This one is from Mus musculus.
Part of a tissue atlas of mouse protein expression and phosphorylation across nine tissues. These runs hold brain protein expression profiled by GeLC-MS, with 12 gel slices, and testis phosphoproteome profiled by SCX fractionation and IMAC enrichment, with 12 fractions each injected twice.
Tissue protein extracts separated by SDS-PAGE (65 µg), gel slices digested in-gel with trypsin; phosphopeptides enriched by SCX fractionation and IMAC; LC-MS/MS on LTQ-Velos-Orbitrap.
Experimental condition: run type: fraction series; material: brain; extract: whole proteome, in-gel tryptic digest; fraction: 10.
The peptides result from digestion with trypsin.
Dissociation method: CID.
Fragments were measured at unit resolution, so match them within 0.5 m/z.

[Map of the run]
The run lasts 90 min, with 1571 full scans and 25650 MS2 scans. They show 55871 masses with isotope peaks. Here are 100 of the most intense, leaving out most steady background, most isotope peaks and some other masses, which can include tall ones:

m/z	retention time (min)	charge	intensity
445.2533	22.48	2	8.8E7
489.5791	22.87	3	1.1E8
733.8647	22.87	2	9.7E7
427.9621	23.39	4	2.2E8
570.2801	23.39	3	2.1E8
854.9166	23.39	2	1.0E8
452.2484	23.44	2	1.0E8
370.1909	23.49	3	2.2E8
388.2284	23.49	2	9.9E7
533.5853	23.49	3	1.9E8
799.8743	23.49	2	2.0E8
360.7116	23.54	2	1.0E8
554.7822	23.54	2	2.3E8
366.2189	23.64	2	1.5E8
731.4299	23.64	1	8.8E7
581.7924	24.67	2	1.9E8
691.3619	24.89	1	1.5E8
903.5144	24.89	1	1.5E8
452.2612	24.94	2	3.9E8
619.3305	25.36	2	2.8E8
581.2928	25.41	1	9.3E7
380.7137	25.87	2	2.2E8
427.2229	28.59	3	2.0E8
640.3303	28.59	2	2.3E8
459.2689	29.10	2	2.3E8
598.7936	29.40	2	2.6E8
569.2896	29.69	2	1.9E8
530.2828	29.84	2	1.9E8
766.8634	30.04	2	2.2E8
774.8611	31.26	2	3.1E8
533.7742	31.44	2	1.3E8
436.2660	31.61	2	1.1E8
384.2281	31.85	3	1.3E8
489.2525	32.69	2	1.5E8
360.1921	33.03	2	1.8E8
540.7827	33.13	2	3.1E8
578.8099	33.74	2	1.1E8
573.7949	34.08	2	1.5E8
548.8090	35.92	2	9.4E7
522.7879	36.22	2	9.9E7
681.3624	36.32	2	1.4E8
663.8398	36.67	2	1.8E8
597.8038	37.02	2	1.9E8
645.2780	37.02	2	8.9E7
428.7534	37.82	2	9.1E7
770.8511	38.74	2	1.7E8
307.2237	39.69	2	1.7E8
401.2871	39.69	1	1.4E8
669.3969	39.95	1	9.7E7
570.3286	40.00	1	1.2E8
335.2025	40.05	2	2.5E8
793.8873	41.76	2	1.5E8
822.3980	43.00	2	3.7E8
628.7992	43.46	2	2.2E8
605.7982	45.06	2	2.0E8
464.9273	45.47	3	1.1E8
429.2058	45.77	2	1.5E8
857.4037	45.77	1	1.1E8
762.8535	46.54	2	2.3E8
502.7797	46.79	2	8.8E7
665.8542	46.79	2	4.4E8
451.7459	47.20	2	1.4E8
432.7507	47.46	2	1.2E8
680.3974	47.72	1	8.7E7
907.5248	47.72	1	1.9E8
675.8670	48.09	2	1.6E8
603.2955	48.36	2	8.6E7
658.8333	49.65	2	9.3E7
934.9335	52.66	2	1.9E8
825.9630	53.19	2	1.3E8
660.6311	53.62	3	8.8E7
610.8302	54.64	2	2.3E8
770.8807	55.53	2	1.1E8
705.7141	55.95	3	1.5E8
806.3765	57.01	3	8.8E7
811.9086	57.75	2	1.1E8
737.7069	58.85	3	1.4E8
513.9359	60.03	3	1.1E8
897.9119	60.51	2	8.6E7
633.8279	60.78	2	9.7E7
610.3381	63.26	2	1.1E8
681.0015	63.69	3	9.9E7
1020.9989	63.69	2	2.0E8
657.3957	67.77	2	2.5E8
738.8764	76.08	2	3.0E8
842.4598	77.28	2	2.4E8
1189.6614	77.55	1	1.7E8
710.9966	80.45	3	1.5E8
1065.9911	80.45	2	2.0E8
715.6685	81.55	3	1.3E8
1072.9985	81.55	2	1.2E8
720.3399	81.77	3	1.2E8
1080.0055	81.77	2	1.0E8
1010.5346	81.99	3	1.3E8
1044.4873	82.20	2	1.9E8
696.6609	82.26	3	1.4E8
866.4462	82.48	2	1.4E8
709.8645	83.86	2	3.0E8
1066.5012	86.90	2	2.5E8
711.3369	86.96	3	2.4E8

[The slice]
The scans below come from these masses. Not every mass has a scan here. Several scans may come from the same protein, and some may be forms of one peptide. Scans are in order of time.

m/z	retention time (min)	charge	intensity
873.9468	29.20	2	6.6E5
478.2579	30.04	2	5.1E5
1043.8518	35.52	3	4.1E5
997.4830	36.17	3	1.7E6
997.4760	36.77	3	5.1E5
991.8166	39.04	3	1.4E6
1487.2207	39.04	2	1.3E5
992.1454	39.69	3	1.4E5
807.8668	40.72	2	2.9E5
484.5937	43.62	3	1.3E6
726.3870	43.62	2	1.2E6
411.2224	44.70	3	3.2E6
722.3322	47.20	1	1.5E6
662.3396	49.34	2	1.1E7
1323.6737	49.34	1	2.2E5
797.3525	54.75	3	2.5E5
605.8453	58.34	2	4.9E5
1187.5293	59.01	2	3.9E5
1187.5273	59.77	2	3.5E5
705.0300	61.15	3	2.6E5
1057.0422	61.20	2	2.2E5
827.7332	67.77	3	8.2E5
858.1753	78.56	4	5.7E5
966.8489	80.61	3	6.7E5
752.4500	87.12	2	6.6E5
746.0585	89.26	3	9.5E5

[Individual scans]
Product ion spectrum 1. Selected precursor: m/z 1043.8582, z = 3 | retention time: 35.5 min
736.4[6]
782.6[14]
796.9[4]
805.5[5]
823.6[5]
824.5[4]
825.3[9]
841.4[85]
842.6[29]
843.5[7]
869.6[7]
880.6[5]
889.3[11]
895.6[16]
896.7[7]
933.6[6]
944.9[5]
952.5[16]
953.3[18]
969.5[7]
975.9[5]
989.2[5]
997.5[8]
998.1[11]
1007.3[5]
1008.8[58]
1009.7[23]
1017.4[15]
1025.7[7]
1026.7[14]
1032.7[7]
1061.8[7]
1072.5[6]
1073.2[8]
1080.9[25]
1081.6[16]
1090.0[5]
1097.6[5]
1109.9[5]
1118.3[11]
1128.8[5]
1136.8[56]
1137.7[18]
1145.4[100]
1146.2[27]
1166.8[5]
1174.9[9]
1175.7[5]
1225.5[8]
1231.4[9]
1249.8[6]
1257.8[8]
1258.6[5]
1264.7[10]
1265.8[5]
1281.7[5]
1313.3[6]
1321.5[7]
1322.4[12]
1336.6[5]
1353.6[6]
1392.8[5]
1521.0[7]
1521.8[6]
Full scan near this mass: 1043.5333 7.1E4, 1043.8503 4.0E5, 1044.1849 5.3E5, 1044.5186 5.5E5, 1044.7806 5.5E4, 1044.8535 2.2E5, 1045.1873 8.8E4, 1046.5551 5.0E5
Annotation: 841.4 y7, 969.5 y8 +Q, 1097.6 y9 +Q, 1225.5 y10 +Q, 1353.6 y11 +Q, 805.5 y13^2+ +QQ, 869.6 y14^2+ +Q, 933.6 y15^2+ +Q, 997.5 y16^2+ +Q, 1061.8 y17^2+ +Q, 1118.3 y18^2+ +I, 1174.9 y19^2+ +L, 1231.4 y20^2+ +L, 782.6 b6, 895.6 b7 +L, 1008.8 b8 +I, 1136.8 b9 +Q, 1264.7 b10 +Q, 1392.8 b11 +Q, 1521.0 b12 +Q, 825.3 b13^2+ +Q, 889.3 b14^2+ +Q, 953.3 b15^2+ +Q, 1017.4 b16^2+ +Q, 1145.4 b18^2+ +QQ, 1257.8 b20^2+ +PQ, 952.5 y8-NH3, 842.6 y7 isotope, 896.7 b7 isotope, 1009.7 b8 isotope, 1137.7 b9 isotope, 1265.8 b10 isotope, 1521.8 b12 isotope
Best match: RQQQQLLIQQQQQQQQQQPQQNHMS
Chance of being right: 0.90
Other contenders: none
Source protein: Protein lin-7 homolog A (Lin7a, Q8JZS0)

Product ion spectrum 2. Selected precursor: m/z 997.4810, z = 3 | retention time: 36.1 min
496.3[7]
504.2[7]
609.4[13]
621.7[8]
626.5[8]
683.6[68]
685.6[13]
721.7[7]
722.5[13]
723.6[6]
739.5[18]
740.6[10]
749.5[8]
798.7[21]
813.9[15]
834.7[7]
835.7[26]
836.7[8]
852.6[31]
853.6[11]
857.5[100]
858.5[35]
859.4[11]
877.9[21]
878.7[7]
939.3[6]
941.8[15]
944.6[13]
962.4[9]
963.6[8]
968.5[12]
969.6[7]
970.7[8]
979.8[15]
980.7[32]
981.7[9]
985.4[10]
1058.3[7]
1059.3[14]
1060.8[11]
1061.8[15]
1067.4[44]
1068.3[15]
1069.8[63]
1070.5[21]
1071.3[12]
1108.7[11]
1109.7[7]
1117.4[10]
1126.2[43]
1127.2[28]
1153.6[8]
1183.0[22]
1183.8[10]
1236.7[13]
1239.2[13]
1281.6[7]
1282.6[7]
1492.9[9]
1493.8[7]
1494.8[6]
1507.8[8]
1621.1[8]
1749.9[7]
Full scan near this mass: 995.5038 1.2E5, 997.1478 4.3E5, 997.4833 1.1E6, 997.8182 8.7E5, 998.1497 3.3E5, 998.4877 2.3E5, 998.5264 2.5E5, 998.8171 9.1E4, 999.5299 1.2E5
Annotation: 504.2 y4, 857.5 y7 +PQQ, 985.4 y8 +Q, 621.7 y10^2+ +QQ, 813.9 y13^2+ +QQQ(+0.98), 877.9 y14^2+ +Q, 1069.8 y17^2+ +QQQ, 1126.2 y18^2+ +I, 1183.0 y19^2+ +L, 626.5 b5, 739.5 b6 +L, 852.6 b7 +I, 980.7 b8 +Q, 1108.7 b9 +Q, 1236.7 b10 +Q, 1492.9 b12 +QQ, 1621.1 b13 +Q, 1749.9 b14 +Q(+0.98), 1067.4 b17^2+ +QQQ, 968.5 y8-NH3, 496.3 b4-NH3, 609.4 b5-NH3, 722.5 b6-NH3, 834.7 b7-H2O, 835.7 b7-NH3, 723.6 b6-NH3 isotope, 740.6 b6 isotope, 836.7 b7-NH3 isotope, 853.6 b7 isotope, 858.5 y7 isotope, 969.6 y8-NH3 isotope, 981.7 b8 isotope, 1109.7 b9 isotope, 1493.8 b12 isotope
Best match: QQQQLLIQQQQQQQ(+0.98)QQQPQQNHM(+15.99)S
Chance of being right: 0.20
Other contenders: QQQQLLIQQQQQQ(+0.98)QQQQPQQNHM(+15.99)S, probability 0.15; QQQQLLIQQQQQ(+0.98)QQQQQPQQNHM(+15.99)S, probability 0.15; QQQQLLIQQQQQQQQ(+0.98)QQPQQNHM(+15.99)S, probability 0.15
Source protein: Protein lin-7 homolog A (Lin7a, Q8JZS0), if the peptide is right

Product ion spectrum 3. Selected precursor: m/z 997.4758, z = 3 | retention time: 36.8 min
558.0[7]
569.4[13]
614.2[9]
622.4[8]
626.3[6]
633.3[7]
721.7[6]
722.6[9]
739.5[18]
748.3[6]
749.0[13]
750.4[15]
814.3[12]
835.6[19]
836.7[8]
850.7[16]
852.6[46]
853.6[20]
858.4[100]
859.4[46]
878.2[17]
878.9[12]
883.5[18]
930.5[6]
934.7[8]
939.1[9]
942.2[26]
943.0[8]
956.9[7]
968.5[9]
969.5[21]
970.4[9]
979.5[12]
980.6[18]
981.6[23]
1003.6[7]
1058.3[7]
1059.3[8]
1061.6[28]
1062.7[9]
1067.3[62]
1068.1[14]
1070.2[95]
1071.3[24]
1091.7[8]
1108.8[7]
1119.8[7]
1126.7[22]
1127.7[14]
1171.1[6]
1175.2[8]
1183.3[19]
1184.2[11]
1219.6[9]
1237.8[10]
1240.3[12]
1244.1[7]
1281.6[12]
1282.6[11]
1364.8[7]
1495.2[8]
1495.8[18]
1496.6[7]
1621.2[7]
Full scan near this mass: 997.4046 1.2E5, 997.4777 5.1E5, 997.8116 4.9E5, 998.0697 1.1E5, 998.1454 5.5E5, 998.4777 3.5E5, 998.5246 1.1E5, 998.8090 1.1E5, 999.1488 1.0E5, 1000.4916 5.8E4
Annotation: 633.3 y5, 858.4 y7 +PQ, 558.0 y9^2+ +QQ, 814.3 y13^2+, 878.2 y14^2+ +Q, 942.2 y15^2+ +Q, 1070.2 y17^2+ +QQ, 1126.7 y18^2+ +I, 1183.3 y19^2+ +L, 626.3 b5, 739.5 b6 +L, 852.6 b7 +I, 980.6 b8 +Q, 1108.8 b9 +Q, 1364.8 b11 +QQ, 1621.2 b13 +QQ, 939.1 b15^2+ +QQ, 1067.3 b17^2+ +QQ, 968.5 y8-H2O, 969.5 y8-NH3, 835.6 b7-NH3, 1091.7 b9-NH3, 1219.6 b10-NH3, 1058.3 b17-H2O^2+, 836.7 b7-NH3 isotope, 853.6 b7 isotope, 859.4 y7 isotope, 970.4 y8-NH3 isotope
Best match: QQQQLLIQQQQQQQQQQPQQN(+0.98)HM(+15.99)S
Chance of being right: 0.35
Other contenders: QQQQLLIQQQQQQQQQQPQQ(+0.98)NHM(+15.99)S, probability 0.35; QQQQLLIQQQQQQQQQQPQ(+0.98)QNHM(+15.99)S, probability 0.15
Source protein: Protein lin-7 homolog A (Lin7a, Q8JZS0)

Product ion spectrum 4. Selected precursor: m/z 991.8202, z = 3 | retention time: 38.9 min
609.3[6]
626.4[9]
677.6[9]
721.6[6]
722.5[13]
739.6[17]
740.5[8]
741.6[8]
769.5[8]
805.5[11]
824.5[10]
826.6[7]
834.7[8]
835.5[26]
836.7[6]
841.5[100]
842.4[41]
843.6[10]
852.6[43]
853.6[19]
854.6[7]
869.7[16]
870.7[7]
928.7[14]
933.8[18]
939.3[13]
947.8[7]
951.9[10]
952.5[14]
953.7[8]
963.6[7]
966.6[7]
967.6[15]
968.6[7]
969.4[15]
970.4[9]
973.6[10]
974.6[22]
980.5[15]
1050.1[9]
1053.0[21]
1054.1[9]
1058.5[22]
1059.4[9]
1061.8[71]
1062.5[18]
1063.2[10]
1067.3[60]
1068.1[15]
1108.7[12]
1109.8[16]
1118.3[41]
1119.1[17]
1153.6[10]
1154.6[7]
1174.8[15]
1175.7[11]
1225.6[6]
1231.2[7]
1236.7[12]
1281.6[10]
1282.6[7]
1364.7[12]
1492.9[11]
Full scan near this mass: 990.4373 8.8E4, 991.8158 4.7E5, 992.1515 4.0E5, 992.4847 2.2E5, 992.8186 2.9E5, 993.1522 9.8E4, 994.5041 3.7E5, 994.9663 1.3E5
Compared with scan 1, the neutral mass is about 156.11 Da lighter. Recurring here: scan 1's y10, y13^2+, y14^2+, y15^2+, y17^2+, y18^2+, y19^2+ and y20^2+. Moved by the same mass: scan 1's b6 to 626.4 (b5 here), b7 to 739.6 (b6 here), b8 to 852.6 (b7 here), b9 to 980.5 (b8 here), b10 to 1108.7 (b9 here).
Annotation: 841.5 y7, 969.4 y8 +Q, 1225.6 y10 +QQ, 677.6 y11^2+ +Q, 805.5 y13^2+ +QQ, 869.7 y14^2+ +Q, 933.8 y15^2+ +Q, 1061.8 y17^2+ +QQ, 1118.3 y18^2+ +I, 1174.8 y19^2+ +L, 1231.2 y20^2+ +L, 626.4 b5, 739.6 b6 +L, 852.6 b7 +I, 980.5 b8 +Q, 1108.7 b9 +Q, 1236.7 b10 +Q, 1364.7 b11 +Q, 1492.9 b12 +Q, 939.3 b15^2+ +QQQ, 1067.3 b17^2+ +QQ, 609.3 b5-NH3, 721.6 b6-H2O, 722.5 b6-NH3, 834.7 b7-H2O, 835.5 b7-NH3, 963.6 b8-NH3, 824.5 a7 or y7-NH3, 952.5 y8-NH3 or a8, 740.5 b6 isotope, 836.7 b7-NH3 isotope, 842.4 y7 isotope, 853.6 b7 isotope, 970.4 y8 isotope
Best match: QQQQLLIQQQQQQQQQQPQQNHMS
Chance of being right: 0.99
Other contenders: none
Source protein: Protein lin-7 homolog A (Lin7a, Q8JZS0)

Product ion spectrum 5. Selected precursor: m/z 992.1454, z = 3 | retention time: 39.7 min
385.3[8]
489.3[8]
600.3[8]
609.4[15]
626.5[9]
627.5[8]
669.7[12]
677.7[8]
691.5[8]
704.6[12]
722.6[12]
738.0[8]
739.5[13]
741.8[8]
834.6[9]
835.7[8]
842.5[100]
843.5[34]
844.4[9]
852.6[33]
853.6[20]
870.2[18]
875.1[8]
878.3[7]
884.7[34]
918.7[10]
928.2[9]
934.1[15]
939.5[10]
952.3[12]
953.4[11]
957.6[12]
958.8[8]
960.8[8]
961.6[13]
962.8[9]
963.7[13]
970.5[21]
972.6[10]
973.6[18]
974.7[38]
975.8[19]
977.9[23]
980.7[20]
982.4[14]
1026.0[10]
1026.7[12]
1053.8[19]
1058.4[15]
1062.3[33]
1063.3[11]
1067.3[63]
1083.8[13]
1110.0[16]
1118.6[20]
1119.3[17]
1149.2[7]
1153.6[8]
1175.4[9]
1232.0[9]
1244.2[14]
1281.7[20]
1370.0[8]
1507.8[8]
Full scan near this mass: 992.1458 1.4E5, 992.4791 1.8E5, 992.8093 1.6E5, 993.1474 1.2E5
Relative to scan 4, the neutral mass is about 0.98 Da heavier. Recurring here: scan 4's b5, b6, b7, b8, b17^2+, y15^2+ and y18^2+.
Annotation: 489.3 y4, 842.5 y7 +PQQ, 970.5 y8 +Q, 741.8 y12^2+, 870.2 y14^2+ +QQ, 934.1 y15^2+ +Q, 1062.3 y17^2+ +QQ, 1118.6 y18^2+ +I, 1175.4 y19^2+ +L, 1232.0 y20^2+ +L, 385.3 b3 +QQQ, 626.5 b5 +QL, 739.5 b6 +L, 852.6 b7 +I, 980.7 b8 +Q, 875.1 b14^2+, 1067.3 b17^2+ +QQQ, 1370.0 b22^2+, 600.3 y5-NH3, 609.4 b5-NH3, 722.6 b6-NH3, 834.6 b7-H2O, 963.7 b8-NH3, 738.0 b12-H2O^2+, 1058.4 b17-H2O^2+, 843.5 y7 isotope, 853.6 b7 isotope
Best match: QQQQLLIQQQQQQQQQQPQQN(+0.98)HMS
Chance of being right: 0.65
Other contenders: QQQQLLIQQQQQQQQQQPQQ(+0.98)NHMS, probability 0.20; QQQQLLIQQQQQQQQQQPQ(+0.98)QNHMS, probability 0.10
Source protein: Protein lin-7 homolog A (Lin7a, Q8JZS0)

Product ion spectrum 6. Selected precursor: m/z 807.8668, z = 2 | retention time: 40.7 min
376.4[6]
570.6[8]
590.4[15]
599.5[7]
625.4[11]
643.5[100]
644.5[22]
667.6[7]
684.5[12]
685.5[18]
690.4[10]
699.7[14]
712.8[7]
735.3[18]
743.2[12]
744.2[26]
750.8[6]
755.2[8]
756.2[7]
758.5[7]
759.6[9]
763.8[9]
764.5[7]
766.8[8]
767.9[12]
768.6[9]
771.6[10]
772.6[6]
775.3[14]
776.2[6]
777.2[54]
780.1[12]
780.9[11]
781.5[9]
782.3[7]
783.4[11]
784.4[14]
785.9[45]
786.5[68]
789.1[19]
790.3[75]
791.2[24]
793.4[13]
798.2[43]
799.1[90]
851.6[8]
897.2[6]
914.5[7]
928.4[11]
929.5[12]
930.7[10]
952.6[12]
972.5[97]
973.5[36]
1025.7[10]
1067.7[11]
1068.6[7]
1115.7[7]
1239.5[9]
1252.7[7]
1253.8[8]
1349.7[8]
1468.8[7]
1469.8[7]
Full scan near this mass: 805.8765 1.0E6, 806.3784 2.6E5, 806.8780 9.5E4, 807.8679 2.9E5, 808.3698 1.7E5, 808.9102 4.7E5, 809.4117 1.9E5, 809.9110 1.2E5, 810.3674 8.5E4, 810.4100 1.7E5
Annotation: 376.4 y4, 643.5 y7 +PAV, 570.6 b5, 685.5 b6 +D, 786.5 b7 +T, 972.5 b9 +AD, 1239.5 b12 +PAV, 1468.8 b15 +TGA, 768.6 b7-H2O, 799.1 parent-H2O^2+, 644.5 y7 isotope, 973.5 b9 isotope, 1469.8 b15 isotope
Best match: MSESLDTADPAVTGAK with a sodium ion in place of a proton (+21.982 Da); the site is not settled
Chance of being right: 0.40
Other contenders: none
Source protein: Ras-related protein Rab-3A (Rab3a, P63011), if the peptide is right

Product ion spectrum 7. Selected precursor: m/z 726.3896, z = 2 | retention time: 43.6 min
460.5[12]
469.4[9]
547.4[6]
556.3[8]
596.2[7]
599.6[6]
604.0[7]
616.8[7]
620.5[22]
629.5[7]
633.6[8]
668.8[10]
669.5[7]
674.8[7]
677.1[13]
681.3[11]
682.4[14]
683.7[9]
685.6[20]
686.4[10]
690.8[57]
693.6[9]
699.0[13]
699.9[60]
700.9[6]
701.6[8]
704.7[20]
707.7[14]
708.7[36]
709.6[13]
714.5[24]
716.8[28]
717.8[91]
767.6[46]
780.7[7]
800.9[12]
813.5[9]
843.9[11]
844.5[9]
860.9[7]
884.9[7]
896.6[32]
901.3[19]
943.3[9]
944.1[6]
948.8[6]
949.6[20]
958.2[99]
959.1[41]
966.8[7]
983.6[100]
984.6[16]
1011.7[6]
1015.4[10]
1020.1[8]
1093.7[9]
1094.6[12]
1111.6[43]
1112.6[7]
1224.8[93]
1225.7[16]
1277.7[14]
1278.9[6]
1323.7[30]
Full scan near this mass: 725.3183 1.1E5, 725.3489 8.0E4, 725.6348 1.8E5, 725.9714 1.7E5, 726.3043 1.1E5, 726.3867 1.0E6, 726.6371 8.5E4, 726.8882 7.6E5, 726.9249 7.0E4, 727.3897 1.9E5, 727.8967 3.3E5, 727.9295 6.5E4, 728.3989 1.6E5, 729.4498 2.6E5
Annotation: 460.5 y4, 620.5 y5 +C(+57.02), 767.6 y6 +F, 896.6 y7 +E, 983.6 y8 +S, 1111.6 y9 +Q, 1224.8 y10 +L, 1323.7 y11 +V, 469.4 b4, 685.6 b6 +SE, 1093.7 b9 +FC(+57.02)T, 1277.7 b11 +AI, 1094.6 y9-NH3, 604.0 y10-H2O^2+, 717.8 parent-H2O^2+, 686.4 b6 isotope, 984.6 y8 isotope, 1112.6 y9 isotope, 1225.7 y10 isotope, 1278.9 b11 isotope
Best match: KVLQSEFC(+57.02)TAIR
Chance of being right: 0.99
Other contenders: none
Source protein: Protein lin-7 homolog A (Lin7a, Q8JZS0)

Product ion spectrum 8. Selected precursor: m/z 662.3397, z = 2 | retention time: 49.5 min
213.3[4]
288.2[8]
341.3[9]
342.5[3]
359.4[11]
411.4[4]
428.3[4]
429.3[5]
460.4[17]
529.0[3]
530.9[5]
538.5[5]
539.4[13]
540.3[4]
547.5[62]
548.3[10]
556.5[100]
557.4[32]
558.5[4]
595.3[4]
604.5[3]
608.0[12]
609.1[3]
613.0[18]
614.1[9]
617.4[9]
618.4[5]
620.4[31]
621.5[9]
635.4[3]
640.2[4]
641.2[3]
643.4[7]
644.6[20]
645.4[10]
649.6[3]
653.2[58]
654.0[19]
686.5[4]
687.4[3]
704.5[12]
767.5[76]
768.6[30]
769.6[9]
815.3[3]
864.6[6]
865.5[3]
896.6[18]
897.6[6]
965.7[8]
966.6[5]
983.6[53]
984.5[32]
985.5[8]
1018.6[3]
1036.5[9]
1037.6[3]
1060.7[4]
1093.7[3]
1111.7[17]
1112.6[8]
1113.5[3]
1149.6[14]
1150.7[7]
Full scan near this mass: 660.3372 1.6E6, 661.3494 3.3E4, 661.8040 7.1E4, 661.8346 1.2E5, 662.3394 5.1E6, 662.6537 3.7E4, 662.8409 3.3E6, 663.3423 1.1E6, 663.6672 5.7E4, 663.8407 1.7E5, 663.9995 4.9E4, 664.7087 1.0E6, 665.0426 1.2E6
Compared with scan 7, the neutral mass is about 128.10 Da lighter. The peaks in common include scan 7's y4, y5, y6, y7, y8 and y9. Moved by the same mass: scan 7's b4 to 341.3 (b3 here), b11 to 1149.6 (b10 here).
Annotation: 288.2 y2 +IR, 359.4 y3 +A, 460.4 y4 +T, 620.4 y5 +C(+57.02), 767.5 y6 +F, 896.6 y7 +E, 983.6 y8 +S, 1111.7 y9 +Q, 556.5 y9^2+, 613.0 y10^2+ +L, 213.3 b2 +VL, 341.3 b3 +Q, 428.3 b4 +S, 704.5 b6 +EF, 864.6 b7 +C(+57.02), 1036.5 b9 +TA, 1149.6 b10 +I, 1093.7 y9-H2O, 547.5 y9-H2O^2+, 411.4 b4-NH3, 539.4 b5-H2O, 686.5 b6-H2O, 1018.6 b9-H2O, 653.2 parent-H2O^2+, 621.5 y5 isotope, 768.6 y6 isotope, 865.5 b7 isotope, 897.6 y7 isotope, 984.5 y8 isotope, 1037.6 b9 isotope, 1112.6 y9 isotope, 1150.7 b10 isotope
Best match: VLQSEFC(+57.02)TAIR
Chance of being right: 0.99
Other contenders: none
Source protein: Protein lin-7 homolog A (Lin7a, Q8JZS0)

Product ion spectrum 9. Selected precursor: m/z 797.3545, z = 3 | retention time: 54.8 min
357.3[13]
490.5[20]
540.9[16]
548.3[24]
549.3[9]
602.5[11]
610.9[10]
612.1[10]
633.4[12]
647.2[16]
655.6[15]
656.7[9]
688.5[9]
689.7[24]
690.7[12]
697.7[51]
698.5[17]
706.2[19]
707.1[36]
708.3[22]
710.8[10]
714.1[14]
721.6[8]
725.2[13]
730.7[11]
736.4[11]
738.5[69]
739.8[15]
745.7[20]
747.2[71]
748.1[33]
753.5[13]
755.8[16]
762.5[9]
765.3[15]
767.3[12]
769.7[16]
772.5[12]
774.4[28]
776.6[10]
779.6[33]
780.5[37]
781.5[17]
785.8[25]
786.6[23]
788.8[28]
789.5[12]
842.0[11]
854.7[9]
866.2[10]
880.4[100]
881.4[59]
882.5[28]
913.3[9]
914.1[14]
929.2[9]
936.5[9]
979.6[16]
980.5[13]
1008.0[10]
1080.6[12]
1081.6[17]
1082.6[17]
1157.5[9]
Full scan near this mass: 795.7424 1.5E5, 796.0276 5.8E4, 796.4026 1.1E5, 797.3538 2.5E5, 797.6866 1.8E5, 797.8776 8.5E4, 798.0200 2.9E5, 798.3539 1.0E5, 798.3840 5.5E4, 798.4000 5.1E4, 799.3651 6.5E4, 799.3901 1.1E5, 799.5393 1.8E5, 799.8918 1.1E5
Annotation: 548.3 y4, 765.3 y6 +GC(+57.02), 880.4 y7 +N(+0.98), 979.6 y8 +V, 1080.6 y9 +T, 540.9 y9^2+, 854.7 y14^2+, 1081.6 y17^2+ +YQY, 755.8 b12^2+, 842.0 b14^2+ +N(+0.98)G, 549.3 y4 isotope, 881.4 y7 isotope
Best match: EVYQYM(+15.99)HETITVN(+0.98)GC(+57.02)PEFR
Chance of being right: 0.99
Other contenders: none
Source protein: Protein lin-7 homolog A (Lin7a, Q8JZS0)

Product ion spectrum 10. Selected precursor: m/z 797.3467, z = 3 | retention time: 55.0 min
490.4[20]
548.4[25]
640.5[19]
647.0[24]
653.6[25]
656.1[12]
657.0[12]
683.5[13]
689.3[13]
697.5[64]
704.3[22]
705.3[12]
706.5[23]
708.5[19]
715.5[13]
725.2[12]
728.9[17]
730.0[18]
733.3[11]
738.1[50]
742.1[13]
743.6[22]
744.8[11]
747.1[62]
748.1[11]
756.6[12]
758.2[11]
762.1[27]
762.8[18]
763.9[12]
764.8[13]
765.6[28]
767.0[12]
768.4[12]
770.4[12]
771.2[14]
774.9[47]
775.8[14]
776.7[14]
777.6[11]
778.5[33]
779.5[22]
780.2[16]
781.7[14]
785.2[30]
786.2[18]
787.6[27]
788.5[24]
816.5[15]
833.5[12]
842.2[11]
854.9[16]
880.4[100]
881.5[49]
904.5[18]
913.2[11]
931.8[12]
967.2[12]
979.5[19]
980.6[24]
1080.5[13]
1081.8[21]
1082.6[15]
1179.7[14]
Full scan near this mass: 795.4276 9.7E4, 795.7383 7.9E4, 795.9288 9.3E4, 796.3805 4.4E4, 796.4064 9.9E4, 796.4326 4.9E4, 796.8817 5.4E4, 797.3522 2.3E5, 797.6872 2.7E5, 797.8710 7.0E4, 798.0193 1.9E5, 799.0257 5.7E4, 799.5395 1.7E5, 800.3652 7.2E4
Same precursor as scan 9 and at about the same time. The peaks in common include that scan's b14^2+, y4, y6, y7, y8, y9 and y17^2+.
Annotation: 548.4 y4, 708.5 y5 +C(+57.02), 765.6 y6 +G, 880.4 y7 +N(+0.98), 979.5 y8 +V, 1080.5 y9 +T, 1081.8 y17^2+, 683.5 b5, 656.1 b10^2+, 706.5 b11^2+ +T, 842.2 b14^2+ +VN(+0.98)G, 697.5 b11-H2O^2+, 747.1 b12-H2O^2+, 881.5 y7 isotope
Best match: EVYQYM(+15.99)HETITVN(+0.98)GC(+57.02)PEFR
Chance of being right: 0.98
Other contenders: none
Source protein: Protein lin-7 homolog A (Lin7a, Q8JZS0)

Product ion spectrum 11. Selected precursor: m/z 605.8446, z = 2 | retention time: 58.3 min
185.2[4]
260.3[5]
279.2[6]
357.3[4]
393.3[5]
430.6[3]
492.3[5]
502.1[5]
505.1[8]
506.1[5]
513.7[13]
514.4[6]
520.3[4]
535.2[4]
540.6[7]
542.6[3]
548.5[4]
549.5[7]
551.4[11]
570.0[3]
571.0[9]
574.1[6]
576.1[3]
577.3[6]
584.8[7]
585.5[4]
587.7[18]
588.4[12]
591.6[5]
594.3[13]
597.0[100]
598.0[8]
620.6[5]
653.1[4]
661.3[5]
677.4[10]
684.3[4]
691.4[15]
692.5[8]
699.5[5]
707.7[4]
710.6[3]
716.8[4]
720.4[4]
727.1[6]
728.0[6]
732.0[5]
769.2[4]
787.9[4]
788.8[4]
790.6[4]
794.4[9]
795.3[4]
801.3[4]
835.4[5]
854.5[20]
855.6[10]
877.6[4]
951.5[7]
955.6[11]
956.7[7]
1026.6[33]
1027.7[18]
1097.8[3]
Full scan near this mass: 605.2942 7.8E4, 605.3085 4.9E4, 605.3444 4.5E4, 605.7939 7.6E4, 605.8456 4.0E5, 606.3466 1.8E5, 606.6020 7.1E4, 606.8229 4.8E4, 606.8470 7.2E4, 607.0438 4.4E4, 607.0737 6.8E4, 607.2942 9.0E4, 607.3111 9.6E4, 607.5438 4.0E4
Annotation: 260.3 y2 +LK, 691.4 y6, 854.5 y7 +Y, 955.6 y8 +T, 1026.6 y9 +A, 513.7 y9^2+, 185.2 b2 +IA, 357.3 b4 +AT, 520.3 b5 +Y, 951.5 b9, 505.1 y9-H2O^2+, 835.4 b8-NH3, 492.3 a5, 597.0 parent-H2O^2+, 692.5 y6 isotope, 855.6 y7 isotope, 956.7 y8 isotope, 1027.7 y9 isotope
Best match: IAATYNFAVLK
Chance of being right: 0.99
Other contenders: none
Source protein: Myelin proteolipid protein (Plp1, P60202)

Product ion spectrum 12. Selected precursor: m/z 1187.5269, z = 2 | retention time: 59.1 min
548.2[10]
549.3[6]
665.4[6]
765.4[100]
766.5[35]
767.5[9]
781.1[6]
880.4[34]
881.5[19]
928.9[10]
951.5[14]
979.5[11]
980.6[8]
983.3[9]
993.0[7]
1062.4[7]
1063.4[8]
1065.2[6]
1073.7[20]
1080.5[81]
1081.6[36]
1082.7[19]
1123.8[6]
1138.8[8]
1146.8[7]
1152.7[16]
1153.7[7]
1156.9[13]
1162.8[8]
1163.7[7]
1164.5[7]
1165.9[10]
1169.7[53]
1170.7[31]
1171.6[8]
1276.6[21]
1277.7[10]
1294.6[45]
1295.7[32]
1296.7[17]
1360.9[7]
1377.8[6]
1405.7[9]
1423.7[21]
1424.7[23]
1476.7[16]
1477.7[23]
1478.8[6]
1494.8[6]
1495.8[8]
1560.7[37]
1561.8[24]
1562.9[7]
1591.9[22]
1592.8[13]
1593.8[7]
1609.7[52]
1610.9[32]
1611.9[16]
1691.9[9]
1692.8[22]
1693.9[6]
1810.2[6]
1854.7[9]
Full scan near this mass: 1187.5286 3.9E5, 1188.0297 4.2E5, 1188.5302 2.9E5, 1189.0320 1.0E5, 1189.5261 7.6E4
Against scan 10, this peptide measures about 15.98 Da lighter. The peaks in common include scan 10's y4, y6, y7 and y8. Moved by the same mass, divided by the ion's charge: that scan's y17^2+ to 1073.7.
Annotation: 548.2 y4, 765.4 y6 +GC(+57.02), 880.4 y7 +N(+0.98), 979.5 y8 +V, 1294.6 y11 +TIT, 1423.7 y12 +E, 1560.7 y13 +H, 781.1 y13^2+, 1691.9 y14 +M, 1854.7 y15 +Y, 1073.7 y17^2+ +YQ, 951.5 b7, 1494.8 b12, 1609.7 b13 +N(+0.98), 1405.7 y12-H2O, 665.4 b5-H2O, 1377.8 b11-H2O, 1476.7 b12-H2O, 1477.7 b12-NH3, 1591.9 b13-H2O, 1063.4 b8-NH3 or y9-NH3, 1080.5 y9 or b8, 1276.6 b10-H2O or y11-H2O, 766.5 y6 isotope, 881.5 y7 isotope, 980.6 y8 isotope, 1295.7 y11 isotope, 1424.7 y12 isotope, 1478.8 b12-NH3 isotope, 1561.8 y13 isotope, 1610.9 b13 isotope
Best match: EVYQYMHETITVN(+0.98)GC(+57.02)PEFR
Chance of being right: 0.99
Other contenders: none
Source protein: Protein lin-7 homolog A (Lin7a, Q8JZS0)

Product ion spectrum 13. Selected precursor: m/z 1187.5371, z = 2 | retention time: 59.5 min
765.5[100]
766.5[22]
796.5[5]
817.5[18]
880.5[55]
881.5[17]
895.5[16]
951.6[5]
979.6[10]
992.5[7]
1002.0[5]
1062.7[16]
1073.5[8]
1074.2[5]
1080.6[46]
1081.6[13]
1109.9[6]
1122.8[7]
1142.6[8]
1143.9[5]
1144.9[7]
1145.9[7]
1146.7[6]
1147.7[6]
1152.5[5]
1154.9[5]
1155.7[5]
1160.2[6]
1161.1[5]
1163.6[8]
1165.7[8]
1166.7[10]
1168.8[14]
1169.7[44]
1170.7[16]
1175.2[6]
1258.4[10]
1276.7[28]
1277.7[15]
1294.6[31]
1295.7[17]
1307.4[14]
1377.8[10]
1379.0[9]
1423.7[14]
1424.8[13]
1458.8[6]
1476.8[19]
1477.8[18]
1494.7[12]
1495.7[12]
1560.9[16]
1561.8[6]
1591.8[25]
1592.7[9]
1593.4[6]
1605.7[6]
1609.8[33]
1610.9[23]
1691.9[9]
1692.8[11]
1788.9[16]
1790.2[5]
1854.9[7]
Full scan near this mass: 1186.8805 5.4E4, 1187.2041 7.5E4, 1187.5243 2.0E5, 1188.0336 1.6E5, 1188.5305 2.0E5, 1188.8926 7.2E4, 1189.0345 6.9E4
The same precursor as scan 12 and at about the same time. Recurring here: scan 12's y7, y8, y11, y12, y13, y14, y15 and y17^2+.
Annotation: 765.5 y6, 880.5 y7 +N(+0.98), 979.6 y8 +V, 1294.6 y11 +TIT, 1423.7 y12 +E, 1560.9 y13 +H, 1691.9 y14 +M, 1854.9 y15 +Y, 1073.5 y17^2+ +YQ, 951.6 b7, 1494.7 b12, 1609.8 b13 +N(+0.98), 796.5 b6-H2O, 1163.6 b9-H2O, 1377.8 b11-H2O, 1476.8 b12-H2O, 1591.8 b13-H2O, 1062.7 b8-H2O or y9-H2O, 1080.6 y9 or b8, 1276.7 b10-H2O or y11-H2O, 766.5 y6 isotope, 881.5 y7 isotope, 1295.7 y11 isotope, 1424.8 y12 isotope, 1495.7 b12 isotope, 1561.8 y13 isotope, 1592.7 b13-H2O isotope, 1610.9 b13 isotope, 1692.8 y14 isotope
Best match: EVYQYMHETITVN(+0.98)GC(+57.02)PEFR
Chance of being right: 0.99
Other contenders: none
Source protein: Protein lin-7 homolog A (Lin7a, Q8JZS0)

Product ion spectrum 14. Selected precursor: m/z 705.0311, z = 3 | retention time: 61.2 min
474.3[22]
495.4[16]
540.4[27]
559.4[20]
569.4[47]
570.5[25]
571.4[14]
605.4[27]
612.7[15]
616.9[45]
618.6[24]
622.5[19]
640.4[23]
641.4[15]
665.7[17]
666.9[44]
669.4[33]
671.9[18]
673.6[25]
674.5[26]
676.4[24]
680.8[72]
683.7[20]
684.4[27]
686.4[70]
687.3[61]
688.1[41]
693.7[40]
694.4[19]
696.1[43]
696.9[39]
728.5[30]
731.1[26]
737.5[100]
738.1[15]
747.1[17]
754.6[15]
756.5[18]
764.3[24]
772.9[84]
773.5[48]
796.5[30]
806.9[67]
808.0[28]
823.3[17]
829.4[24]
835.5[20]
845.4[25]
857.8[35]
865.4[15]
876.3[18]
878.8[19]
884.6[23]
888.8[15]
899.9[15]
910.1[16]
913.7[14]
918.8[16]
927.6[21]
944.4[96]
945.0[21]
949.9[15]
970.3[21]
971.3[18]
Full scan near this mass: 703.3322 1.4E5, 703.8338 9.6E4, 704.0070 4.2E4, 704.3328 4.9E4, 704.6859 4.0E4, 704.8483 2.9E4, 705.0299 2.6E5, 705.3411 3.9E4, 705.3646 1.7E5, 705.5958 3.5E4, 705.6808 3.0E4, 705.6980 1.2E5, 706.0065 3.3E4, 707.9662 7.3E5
Annotation: 559.4 y10^2+, 616.9 y11^2+ +N(+0.98), 680.8 y12^2+ +Q, 737.5 y13^2+ +L, 772.9 y14^2+ +A, 829.4 y15^2+ +I, 927.6 y17^2+ +PV, 569.4 b6, 640.4 b7 +A, 970.3 b19^2+
Best match: TASPVIALQN(+0.98)GLSEDEALQR
Chance of being right: 0.90
Other contenders: none
Source protein: AN1-type zinc finger protein 2B (Zfand2b, Q91X58)

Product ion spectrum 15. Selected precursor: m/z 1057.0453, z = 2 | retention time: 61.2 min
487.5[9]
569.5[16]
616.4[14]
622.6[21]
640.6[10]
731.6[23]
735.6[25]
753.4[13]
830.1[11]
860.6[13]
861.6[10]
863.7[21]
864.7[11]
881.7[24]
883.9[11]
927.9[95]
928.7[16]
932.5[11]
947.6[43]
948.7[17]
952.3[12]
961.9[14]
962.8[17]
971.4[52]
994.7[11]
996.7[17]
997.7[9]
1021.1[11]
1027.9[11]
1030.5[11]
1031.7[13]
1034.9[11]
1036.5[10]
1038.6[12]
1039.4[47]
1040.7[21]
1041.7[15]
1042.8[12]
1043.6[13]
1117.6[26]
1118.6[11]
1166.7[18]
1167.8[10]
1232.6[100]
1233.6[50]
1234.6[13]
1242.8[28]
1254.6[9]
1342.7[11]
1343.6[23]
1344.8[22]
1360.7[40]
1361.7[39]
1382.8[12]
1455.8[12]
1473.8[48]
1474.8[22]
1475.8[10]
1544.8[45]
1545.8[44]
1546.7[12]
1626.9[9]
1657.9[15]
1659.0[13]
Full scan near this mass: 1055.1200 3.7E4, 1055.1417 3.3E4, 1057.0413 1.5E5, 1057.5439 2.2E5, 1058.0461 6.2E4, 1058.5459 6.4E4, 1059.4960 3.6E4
Same neutral mass as scan 14, at another charge and at about the same time. Shared peaks include that scan's b6, b7 and y17^2+.
Annotation: 487.5 y4, 616.4 y5 +E, 731.6 y6 +D, 860.6 y7 +E, 947.6 y8 +S, 1117.6 y10 +GL, 1232.6 y11 +N(+0.98), 1360.7 y12 +Q, 1473.8 y13 +L, 1544.8 y14 +A, 1657.9 y15 +I, 927.9 y17^2+ +PV, 971.4 y18^2+ +S, 569.5 b6, 640.6 b7 +A, 753.4 b8 +L, 881.7 b9 +Q, 996.7 b10 +N(+0.98), 1166.7 b12 +GL, 1382.8 b14 +SE, 1626.9 b16 +DE, 1043.6 y9-NH3, 1342.7 y12-H2O, 1343.6 y12-NH3, 735.6 b8-H2O, 1036.5 b11-NH3, 948.7 y8 isotope, 997.7 b10 isotope, 1118.6 y10 isotope, 1167.8 b12 isotope, 1233.6 y11 isotope, 1344.8 y12-NH3 isotope, 1361.7 y12 isotope, 1474.8 y13 isotope, 1545.8 y14 isotope, 1659.0 y15 isotope
Best match: TASPVIALQN(+0.98)GLSEDEALQR
Chance of being right: 0.99
Other contenders: none
Source protein: AN1-type zinc finger protein 2B (Zfand2b, Q91X58)

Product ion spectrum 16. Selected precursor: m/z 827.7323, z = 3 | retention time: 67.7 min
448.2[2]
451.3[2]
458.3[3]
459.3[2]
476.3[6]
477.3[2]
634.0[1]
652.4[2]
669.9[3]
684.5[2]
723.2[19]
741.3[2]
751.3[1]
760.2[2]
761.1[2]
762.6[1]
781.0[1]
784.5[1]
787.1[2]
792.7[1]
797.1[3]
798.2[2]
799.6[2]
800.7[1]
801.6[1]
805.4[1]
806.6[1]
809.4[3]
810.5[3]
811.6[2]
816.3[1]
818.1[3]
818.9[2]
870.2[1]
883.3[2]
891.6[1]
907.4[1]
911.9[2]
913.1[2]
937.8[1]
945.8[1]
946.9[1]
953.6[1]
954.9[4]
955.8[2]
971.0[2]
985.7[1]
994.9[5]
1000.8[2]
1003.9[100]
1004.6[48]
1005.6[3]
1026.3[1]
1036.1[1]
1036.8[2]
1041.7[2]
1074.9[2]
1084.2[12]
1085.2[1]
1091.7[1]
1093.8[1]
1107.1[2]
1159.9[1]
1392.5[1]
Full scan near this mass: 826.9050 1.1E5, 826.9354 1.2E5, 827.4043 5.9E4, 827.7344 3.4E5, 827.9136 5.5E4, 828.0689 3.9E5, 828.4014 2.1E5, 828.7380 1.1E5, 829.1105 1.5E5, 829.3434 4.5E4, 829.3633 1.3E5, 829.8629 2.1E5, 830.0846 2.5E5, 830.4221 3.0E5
Annotation: 883.3 y15^2+, 1003.9 y18^2+ +PSG, 669.9 y18^3+, 1084.2 y19^2+ +C(+57.02), 723.2 y19^3+, 954.9 b18^2+, 994.9 y18-H2O^2+, 458.3 b4-NH3
Best match: NSLC(+57.02)PSGGNILTPLLQQDC(+57.02)HQ(+0.98)K
Chance of being right: 0.45
Other contenders: NSLC(+57.02)PSGGNILTPLLQQ(+0.98)DC(+57.02)HQK, probability 0.20; NSLC(+57.02)PSGGN(+0.98)ILTPLLQQDC(+57.02)HQK, probability 0.15; NSLC(+57.02)PSGGNILTPLLQ(+0.98)QDC(+57.02)HQK, probability 0.05
Source protein: CD81 antigen (Cd81, P35762)

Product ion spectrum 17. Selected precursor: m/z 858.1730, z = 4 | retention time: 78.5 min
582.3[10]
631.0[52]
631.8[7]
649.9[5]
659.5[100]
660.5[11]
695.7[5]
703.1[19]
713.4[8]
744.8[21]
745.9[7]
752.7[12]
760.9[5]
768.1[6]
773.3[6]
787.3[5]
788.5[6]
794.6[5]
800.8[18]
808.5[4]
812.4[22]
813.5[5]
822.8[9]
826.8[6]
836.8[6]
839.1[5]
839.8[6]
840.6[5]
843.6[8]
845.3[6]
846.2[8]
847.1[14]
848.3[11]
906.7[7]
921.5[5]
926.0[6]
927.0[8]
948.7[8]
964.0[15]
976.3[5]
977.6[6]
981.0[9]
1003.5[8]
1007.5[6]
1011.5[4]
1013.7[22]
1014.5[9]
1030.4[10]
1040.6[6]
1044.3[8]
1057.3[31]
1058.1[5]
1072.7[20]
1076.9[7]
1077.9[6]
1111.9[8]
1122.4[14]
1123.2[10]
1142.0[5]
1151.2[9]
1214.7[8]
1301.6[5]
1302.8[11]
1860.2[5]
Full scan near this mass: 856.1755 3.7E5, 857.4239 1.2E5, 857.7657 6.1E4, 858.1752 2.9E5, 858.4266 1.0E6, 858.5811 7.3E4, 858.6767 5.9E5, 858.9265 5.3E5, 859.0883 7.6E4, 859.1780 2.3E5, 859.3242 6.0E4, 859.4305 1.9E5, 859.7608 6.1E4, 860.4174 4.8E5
Annotation: 582.3 y10^2+, 631.0 y11^2+ +P, 659.5 y12^2+ +G, 703.1 y13^2+ +S, 752.7 y14^2+ +V, 926.0 y17^2+ +FEA, 906.7 y26^3+, 713.4 b6, 812.4 b7 +V, 964.0 b18^2+, 1013.7 b19^2+ +V, 1057.3 b20^2+ +S, 813.5 b7 isotope
Best match: SYIEGYVPSQADVAVFEAVSGPPPADLC(+71.04)HALR
Chance of being right: 0.35
Other contenders: none
Source protein: Elongation factor 1-beta (Eef1b, O70251), if the peptide is right

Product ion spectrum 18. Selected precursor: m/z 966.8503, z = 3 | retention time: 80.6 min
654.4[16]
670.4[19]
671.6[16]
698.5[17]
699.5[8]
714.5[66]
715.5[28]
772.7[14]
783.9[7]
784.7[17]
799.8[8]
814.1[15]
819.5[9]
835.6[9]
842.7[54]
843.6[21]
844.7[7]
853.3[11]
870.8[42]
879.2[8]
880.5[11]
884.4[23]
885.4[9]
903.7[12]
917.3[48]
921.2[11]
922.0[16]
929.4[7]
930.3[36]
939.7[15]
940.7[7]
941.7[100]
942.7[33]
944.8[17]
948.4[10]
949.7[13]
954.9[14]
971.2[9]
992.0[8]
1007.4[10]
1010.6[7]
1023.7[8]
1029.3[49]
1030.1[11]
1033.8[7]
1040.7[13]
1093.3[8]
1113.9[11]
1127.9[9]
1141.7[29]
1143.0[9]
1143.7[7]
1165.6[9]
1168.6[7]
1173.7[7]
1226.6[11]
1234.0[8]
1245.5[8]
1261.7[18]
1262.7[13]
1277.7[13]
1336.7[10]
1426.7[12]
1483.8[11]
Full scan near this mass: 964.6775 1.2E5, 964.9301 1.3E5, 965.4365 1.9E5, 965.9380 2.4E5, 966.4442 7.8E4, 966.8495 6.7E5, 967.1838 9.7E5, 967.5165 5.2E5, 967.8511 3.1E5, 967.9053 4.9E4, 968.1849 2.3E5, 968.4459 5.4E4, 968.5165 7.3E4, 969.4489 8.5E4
Annotation: 714.5 y6, 842.7 y7 +Q, 941.7 y8 +V, 1040.7 y9 +V, 1141.7 y10 +T, 1007.4 y19^2+, 698.5 b6, 1226.6 b12, 772.7 b15^2+ +DMA, 930.3 b18^2+ +TLT, 1029.3 b20^2+ +VV, 1093.3 b21^2+ +Q, 1023.7 y9-NH3, 939.7 b9-H2O, 814.1 b16-H2O^2+, 870.8 b17-H2O^2+, 921.2 b18-H2O^2+, 699.5 b6 isotope, 715.5 y6 isotope, 843.6 y7 isotope, 942.7 y8 isotope
Best match: (+42.01)-MLKPSVTSAPTADMATLTVVQPLTLDR
Chance of being right: 0.99
Other contenders: none
Source protein: Protein lin-7 homolog A (Lin7a, Q8JZS0)

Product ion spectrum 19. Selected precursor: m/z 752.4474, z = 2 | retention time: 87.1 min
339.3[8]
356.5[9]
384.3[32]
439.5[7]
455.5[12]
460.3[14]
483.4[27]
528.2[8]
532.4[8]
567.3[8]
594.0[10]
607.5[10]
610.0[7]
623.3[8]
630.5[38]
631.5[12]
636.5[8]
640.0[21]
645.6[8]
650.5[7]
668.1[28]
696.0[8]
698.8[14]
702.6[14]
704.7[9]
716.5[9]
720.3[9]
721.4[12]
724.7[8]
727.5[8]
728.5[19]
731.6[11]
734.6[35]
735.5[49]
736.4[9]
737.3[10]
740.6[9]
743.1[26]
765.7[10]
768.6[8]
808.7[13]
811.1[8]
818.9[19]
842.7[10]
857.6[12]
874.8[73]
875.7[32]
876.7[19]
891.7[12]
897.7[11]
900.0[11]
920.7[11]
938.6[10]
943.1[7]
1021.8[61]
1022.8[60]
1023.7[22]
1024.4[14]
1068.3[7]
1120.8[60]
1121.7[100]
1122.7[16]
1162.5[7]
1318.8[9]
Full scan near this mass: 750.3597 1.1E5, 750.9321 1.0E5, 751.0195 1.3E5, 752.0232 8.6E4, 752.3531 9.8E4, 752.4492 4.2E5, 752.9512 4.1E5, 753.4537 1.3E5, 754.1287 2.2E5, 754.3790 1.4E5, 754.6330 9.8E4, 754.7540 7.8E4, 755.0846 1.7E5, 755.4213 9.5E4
Annotation: 460.3 y4, 607.5 y5 +F, 874.8 y8 +PGL, 1021.8 y9 +F, 1120.8 y10 +V, 384.3 b5, 483.4 b6 +V, 630.5 b7 +F, 727.5 b8 +P, 897.7 b10 +GL, 702.6 y6-H2O, 857.6 y8-NH3, 455.5 a6, 631.5 b7 isotope, 875.7 y8 isotope
Best match: VAGGVVFPGLFLLSK
Chance of being right: 0.99
Other contenders: none
Source protein: Ceramide synthase (Tlcd3b, Q7TNV1)

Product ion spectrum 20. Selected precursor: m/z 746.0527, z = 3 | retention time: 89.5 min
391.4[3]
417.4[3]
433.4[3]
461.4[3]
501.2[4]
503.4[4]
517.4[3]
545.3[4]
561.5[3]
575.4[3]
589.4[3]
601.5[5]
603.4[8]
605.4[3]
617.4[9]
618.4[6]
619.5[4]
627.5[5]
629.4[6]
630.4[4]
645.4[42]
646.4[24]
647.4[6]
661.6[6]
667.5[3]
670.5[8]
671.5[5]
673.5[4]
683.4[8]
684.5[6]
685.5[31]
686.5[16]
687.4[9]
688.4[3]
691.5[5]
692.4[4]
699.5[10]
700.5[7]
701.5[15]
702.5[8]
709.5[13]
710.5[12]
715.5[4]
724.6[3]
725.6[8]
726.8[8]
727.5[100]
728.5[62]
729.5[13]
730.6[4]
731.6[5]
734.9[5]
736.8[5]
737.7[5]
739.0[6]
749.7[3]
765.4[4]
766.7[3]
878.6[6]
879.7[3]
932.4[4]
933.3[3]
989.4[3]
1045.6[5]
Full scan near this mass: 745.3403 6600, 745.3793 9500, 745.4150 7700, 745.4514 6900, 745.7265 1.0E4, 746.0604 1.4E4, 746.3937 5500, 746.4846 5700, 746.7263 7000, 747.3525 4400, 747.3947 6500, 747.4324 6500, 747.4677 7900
Annotation: 503.4 y5
Best match: M(+15.99)EPPRGPPVSGAEPSR(+0.98)AVGTVK
Chance of being right: 0.50
Other contenders: M(+15.99)EPPR(+0.98)GPPVSGAEPSRAVGTVK, probability 0.15
Source protein: Serine/threonine-protein kinase A-Raf (Araf, P04627), if the peptide is right

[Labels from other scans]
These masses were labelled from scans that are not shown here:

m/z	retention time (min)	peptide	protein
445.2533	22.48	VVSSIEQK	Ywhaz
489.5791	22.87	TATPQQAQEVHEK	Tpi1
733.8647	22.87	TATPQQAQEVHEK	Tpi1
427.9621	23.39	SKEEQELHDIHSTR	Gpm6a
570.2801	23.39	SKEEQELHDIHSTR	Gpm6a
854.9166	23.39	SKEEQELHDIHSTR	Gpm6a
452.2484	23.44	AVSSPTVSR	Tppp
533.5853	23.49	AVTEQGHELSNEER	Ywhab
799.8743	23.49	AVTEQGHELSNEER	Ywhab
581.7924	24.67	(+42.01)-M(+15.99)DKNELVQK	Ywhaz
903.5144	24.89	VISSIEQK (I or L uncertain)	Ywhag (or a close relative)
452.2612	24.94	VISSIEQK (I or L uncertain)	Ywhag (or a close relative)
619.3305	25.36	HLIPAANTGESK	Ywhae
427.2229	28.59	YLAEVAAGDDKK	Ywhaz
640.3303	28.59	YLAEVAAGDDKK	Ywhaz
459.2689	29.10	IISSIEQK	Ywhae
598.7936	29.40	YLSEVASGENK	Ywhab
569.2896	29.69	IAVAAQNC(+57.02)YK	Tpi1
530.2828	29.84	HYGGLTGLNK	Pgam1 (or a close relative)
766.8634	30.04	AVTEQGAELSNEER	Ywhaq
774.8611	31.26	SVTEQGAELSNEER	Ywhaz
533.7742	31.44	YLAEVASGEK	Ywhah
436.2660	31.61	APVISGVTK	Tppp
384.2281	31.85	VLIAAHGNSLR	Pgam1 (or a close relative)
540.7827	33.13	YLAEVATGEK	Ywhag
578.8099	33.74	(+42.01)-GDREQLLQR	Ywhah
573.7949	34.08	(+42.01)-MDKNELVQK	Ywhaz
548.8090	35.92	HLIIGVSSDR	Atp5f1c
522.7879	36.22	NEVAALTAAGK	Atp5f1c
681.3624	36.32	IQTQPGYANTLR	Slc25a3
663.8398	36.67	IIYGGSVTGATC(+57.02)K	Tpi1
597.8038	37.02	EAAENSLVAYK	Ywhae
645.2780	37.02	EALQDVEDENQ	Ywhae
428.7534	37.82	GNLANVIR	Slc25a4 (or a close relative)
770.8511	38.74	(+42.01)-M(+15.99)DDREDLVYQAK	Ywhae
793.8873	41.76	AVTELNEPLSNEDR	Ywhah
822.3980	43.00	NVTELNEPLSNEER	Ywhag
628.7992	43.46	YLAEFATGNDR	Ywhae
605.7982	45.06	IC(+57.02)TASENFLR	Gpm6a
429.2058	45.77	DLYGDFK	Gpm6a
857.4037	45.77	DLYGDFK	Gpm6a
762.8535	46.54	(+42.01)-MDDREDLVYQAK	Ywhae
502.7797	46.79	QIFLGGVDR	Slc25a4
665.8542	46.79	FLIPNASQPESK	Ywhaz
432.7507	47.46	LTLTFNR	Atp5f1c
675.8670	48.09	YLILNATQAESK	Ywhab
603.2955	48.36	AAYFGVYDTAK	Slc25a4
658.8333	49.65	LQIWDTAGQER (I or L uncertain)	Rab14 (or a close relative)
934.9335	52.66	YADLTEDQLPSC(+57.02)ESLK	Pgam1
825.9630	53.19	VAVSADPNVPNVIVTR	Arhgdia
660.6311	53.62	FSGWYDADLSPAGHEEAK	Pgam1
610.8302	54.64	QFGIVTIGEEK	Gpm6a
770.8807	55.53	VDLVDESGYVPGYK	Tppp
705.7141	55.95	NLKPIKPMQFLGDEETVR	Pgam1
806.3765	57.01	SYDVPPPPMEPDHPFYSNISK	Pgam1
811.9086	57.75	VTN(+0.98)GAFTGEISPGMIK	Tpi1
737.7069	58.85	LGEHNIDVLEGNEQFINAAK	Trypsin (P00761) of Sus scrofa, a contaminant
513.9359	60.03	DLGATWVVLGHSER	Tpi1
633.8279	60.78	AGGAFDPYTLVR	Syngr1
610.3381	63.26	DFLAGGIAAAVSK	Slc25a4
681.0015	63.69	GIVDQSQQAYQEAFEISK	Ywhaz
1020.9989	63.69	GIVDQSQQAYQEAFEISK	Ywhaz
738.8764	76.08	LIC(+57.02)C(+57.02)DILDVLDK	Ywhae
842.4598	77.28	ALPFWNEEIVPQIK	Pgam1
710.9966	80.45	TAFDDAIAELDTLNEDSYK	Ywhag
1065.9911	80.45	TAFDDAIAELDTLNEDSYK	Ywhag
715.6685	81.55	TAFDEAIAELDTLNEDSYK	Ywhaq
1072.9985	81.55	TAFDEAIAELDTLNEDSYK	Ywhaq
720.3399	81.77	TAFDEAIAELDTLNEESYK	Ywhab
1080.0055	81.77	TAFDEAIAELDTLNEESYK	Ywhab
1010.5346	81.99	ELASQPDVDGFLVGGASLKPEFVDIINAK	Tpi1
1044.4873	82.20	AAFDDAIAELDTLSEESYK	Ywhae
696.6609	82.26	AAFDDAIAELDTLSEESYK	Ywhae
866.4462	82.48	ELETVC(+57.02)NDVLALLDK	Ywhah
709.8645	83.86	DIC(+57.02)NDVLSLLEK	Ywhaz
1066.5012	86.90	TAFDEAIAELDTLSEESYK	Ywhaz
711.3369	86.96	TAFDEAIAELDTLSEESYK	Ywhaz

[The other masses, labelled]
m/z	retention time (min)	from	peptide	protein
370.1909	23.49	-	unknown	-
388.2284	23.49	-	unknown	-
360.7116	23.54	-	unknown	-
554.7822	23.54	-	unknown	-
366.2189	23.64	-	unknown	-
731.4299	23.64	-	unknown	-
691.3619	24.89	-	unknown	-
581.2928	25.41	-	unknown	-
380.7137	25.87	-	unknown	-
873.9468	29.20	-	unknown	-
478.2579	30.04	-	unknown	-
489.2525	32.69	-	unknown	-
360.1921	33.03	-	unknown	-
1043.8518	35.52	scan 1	RQQQQLLIQQQQQQQQQQPQQNHMS	Lin7a
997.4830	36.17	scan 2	QQQQLLIQQQQQQQ(+0.98)QQQPQQNHM(+15.99)S (only a guess)	Lin7a, if the peptide is right
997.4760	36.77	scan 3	QQQQLLIQQQQQQQQQQPQQN(+0.98)HM(+15.99)S (site uncertain)	Lin7a
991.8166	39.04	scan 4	QQQQLLIQQQQQQQQQQPQQNHMS	Lin7a
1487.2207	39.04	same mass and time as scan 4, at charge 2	QQQQLLIQQQQQQQQQQPQQNHMS	Lin7a
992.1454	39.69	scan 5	QQQQLLIQQQQQQQQQQPQQN(+0.98)HMS (site uncertain)	Lin7a
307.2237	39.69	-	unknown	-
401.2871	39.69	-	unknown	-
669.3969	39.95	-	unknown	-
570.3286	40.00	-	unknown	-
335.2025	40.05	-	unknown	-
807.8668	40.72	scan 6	MSESLDTADPAVTGAK with a sodium ion in place of a proton (+21.982 Da); the site is not settled (only a guess)	Rab3a, if the peptide is right
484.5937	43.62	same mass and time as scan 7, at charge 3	KVLQSEFC(+57.02)TAIR	Lin7a
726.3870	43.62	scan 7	KVLQSEFC(+57.02)TAIR	Lin7a
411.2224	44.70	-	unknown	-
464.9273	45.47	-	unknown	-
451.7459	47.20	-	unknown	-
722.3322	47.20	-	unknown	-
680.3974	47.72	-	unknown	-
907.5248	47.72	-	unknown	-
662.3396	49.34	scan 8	VLQSEFC(+57.02)TAIR	Lin7a
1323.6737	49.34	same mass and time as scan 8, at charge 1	VLQSEFC(+57.02)TAIR	Lin7a
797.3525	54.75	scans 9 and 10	EVYQYM(+15.99)HETITVN(+0.98)GC(+57.02)PEFR	Lin7a
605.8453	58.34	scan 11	IAATYNFAVLK	Plp1
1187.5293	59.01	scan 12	EVYQYMHETITVN(+0.98)GC(+57.02)PEFR	Lin7a
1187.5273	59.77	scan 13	EVYQYMHETITVN(+0.98)GC(+57.02)PEFR	Lin7a
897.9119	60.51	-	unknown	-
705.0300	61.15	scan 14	TASPVIALQN(+0.98)GLSEDEALQR	Zfand2b
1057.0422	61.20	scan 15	TASPVIALQN(+0.98)GLSEDEALQR	Zfand2b
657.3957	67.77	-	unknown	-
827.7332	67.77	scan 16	NSLC(+57.02)PSGGNILTPLLQQDC(+57.02)HQ(+0.98)K (site uncertain)	Cd81
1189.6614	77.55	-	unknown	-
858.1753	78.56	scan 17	SYIEGYVPSQADVAVFEAVSGPPPADLC(+71.04)HALR (only a guess)	Eef1b, if the peptide is right
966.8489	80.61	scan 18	(+42.01)-MLKPSVTSAPTADMATLTVVQPLTLDR	Lin7a
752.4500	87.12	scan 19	VAGGVVFPGLFLLSK	Tlcd3b
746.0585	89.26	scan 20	M(+15.99)EPPRGPPVSGAEPSR(+0.98)AVGTVK (only a guess)	Araf, if the peptide is right

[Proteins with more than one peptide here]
- Scans 1, 3, 4, 5, 7, 8, 9, 10, 12, 13 and 18: 6 peptides of Protein lin-7 homolog A (Lin7a, Q8JZS0). These scans cover residues 1-27, 55-85 and 209-233 of its 233 residues. Scan 2 may belong here too.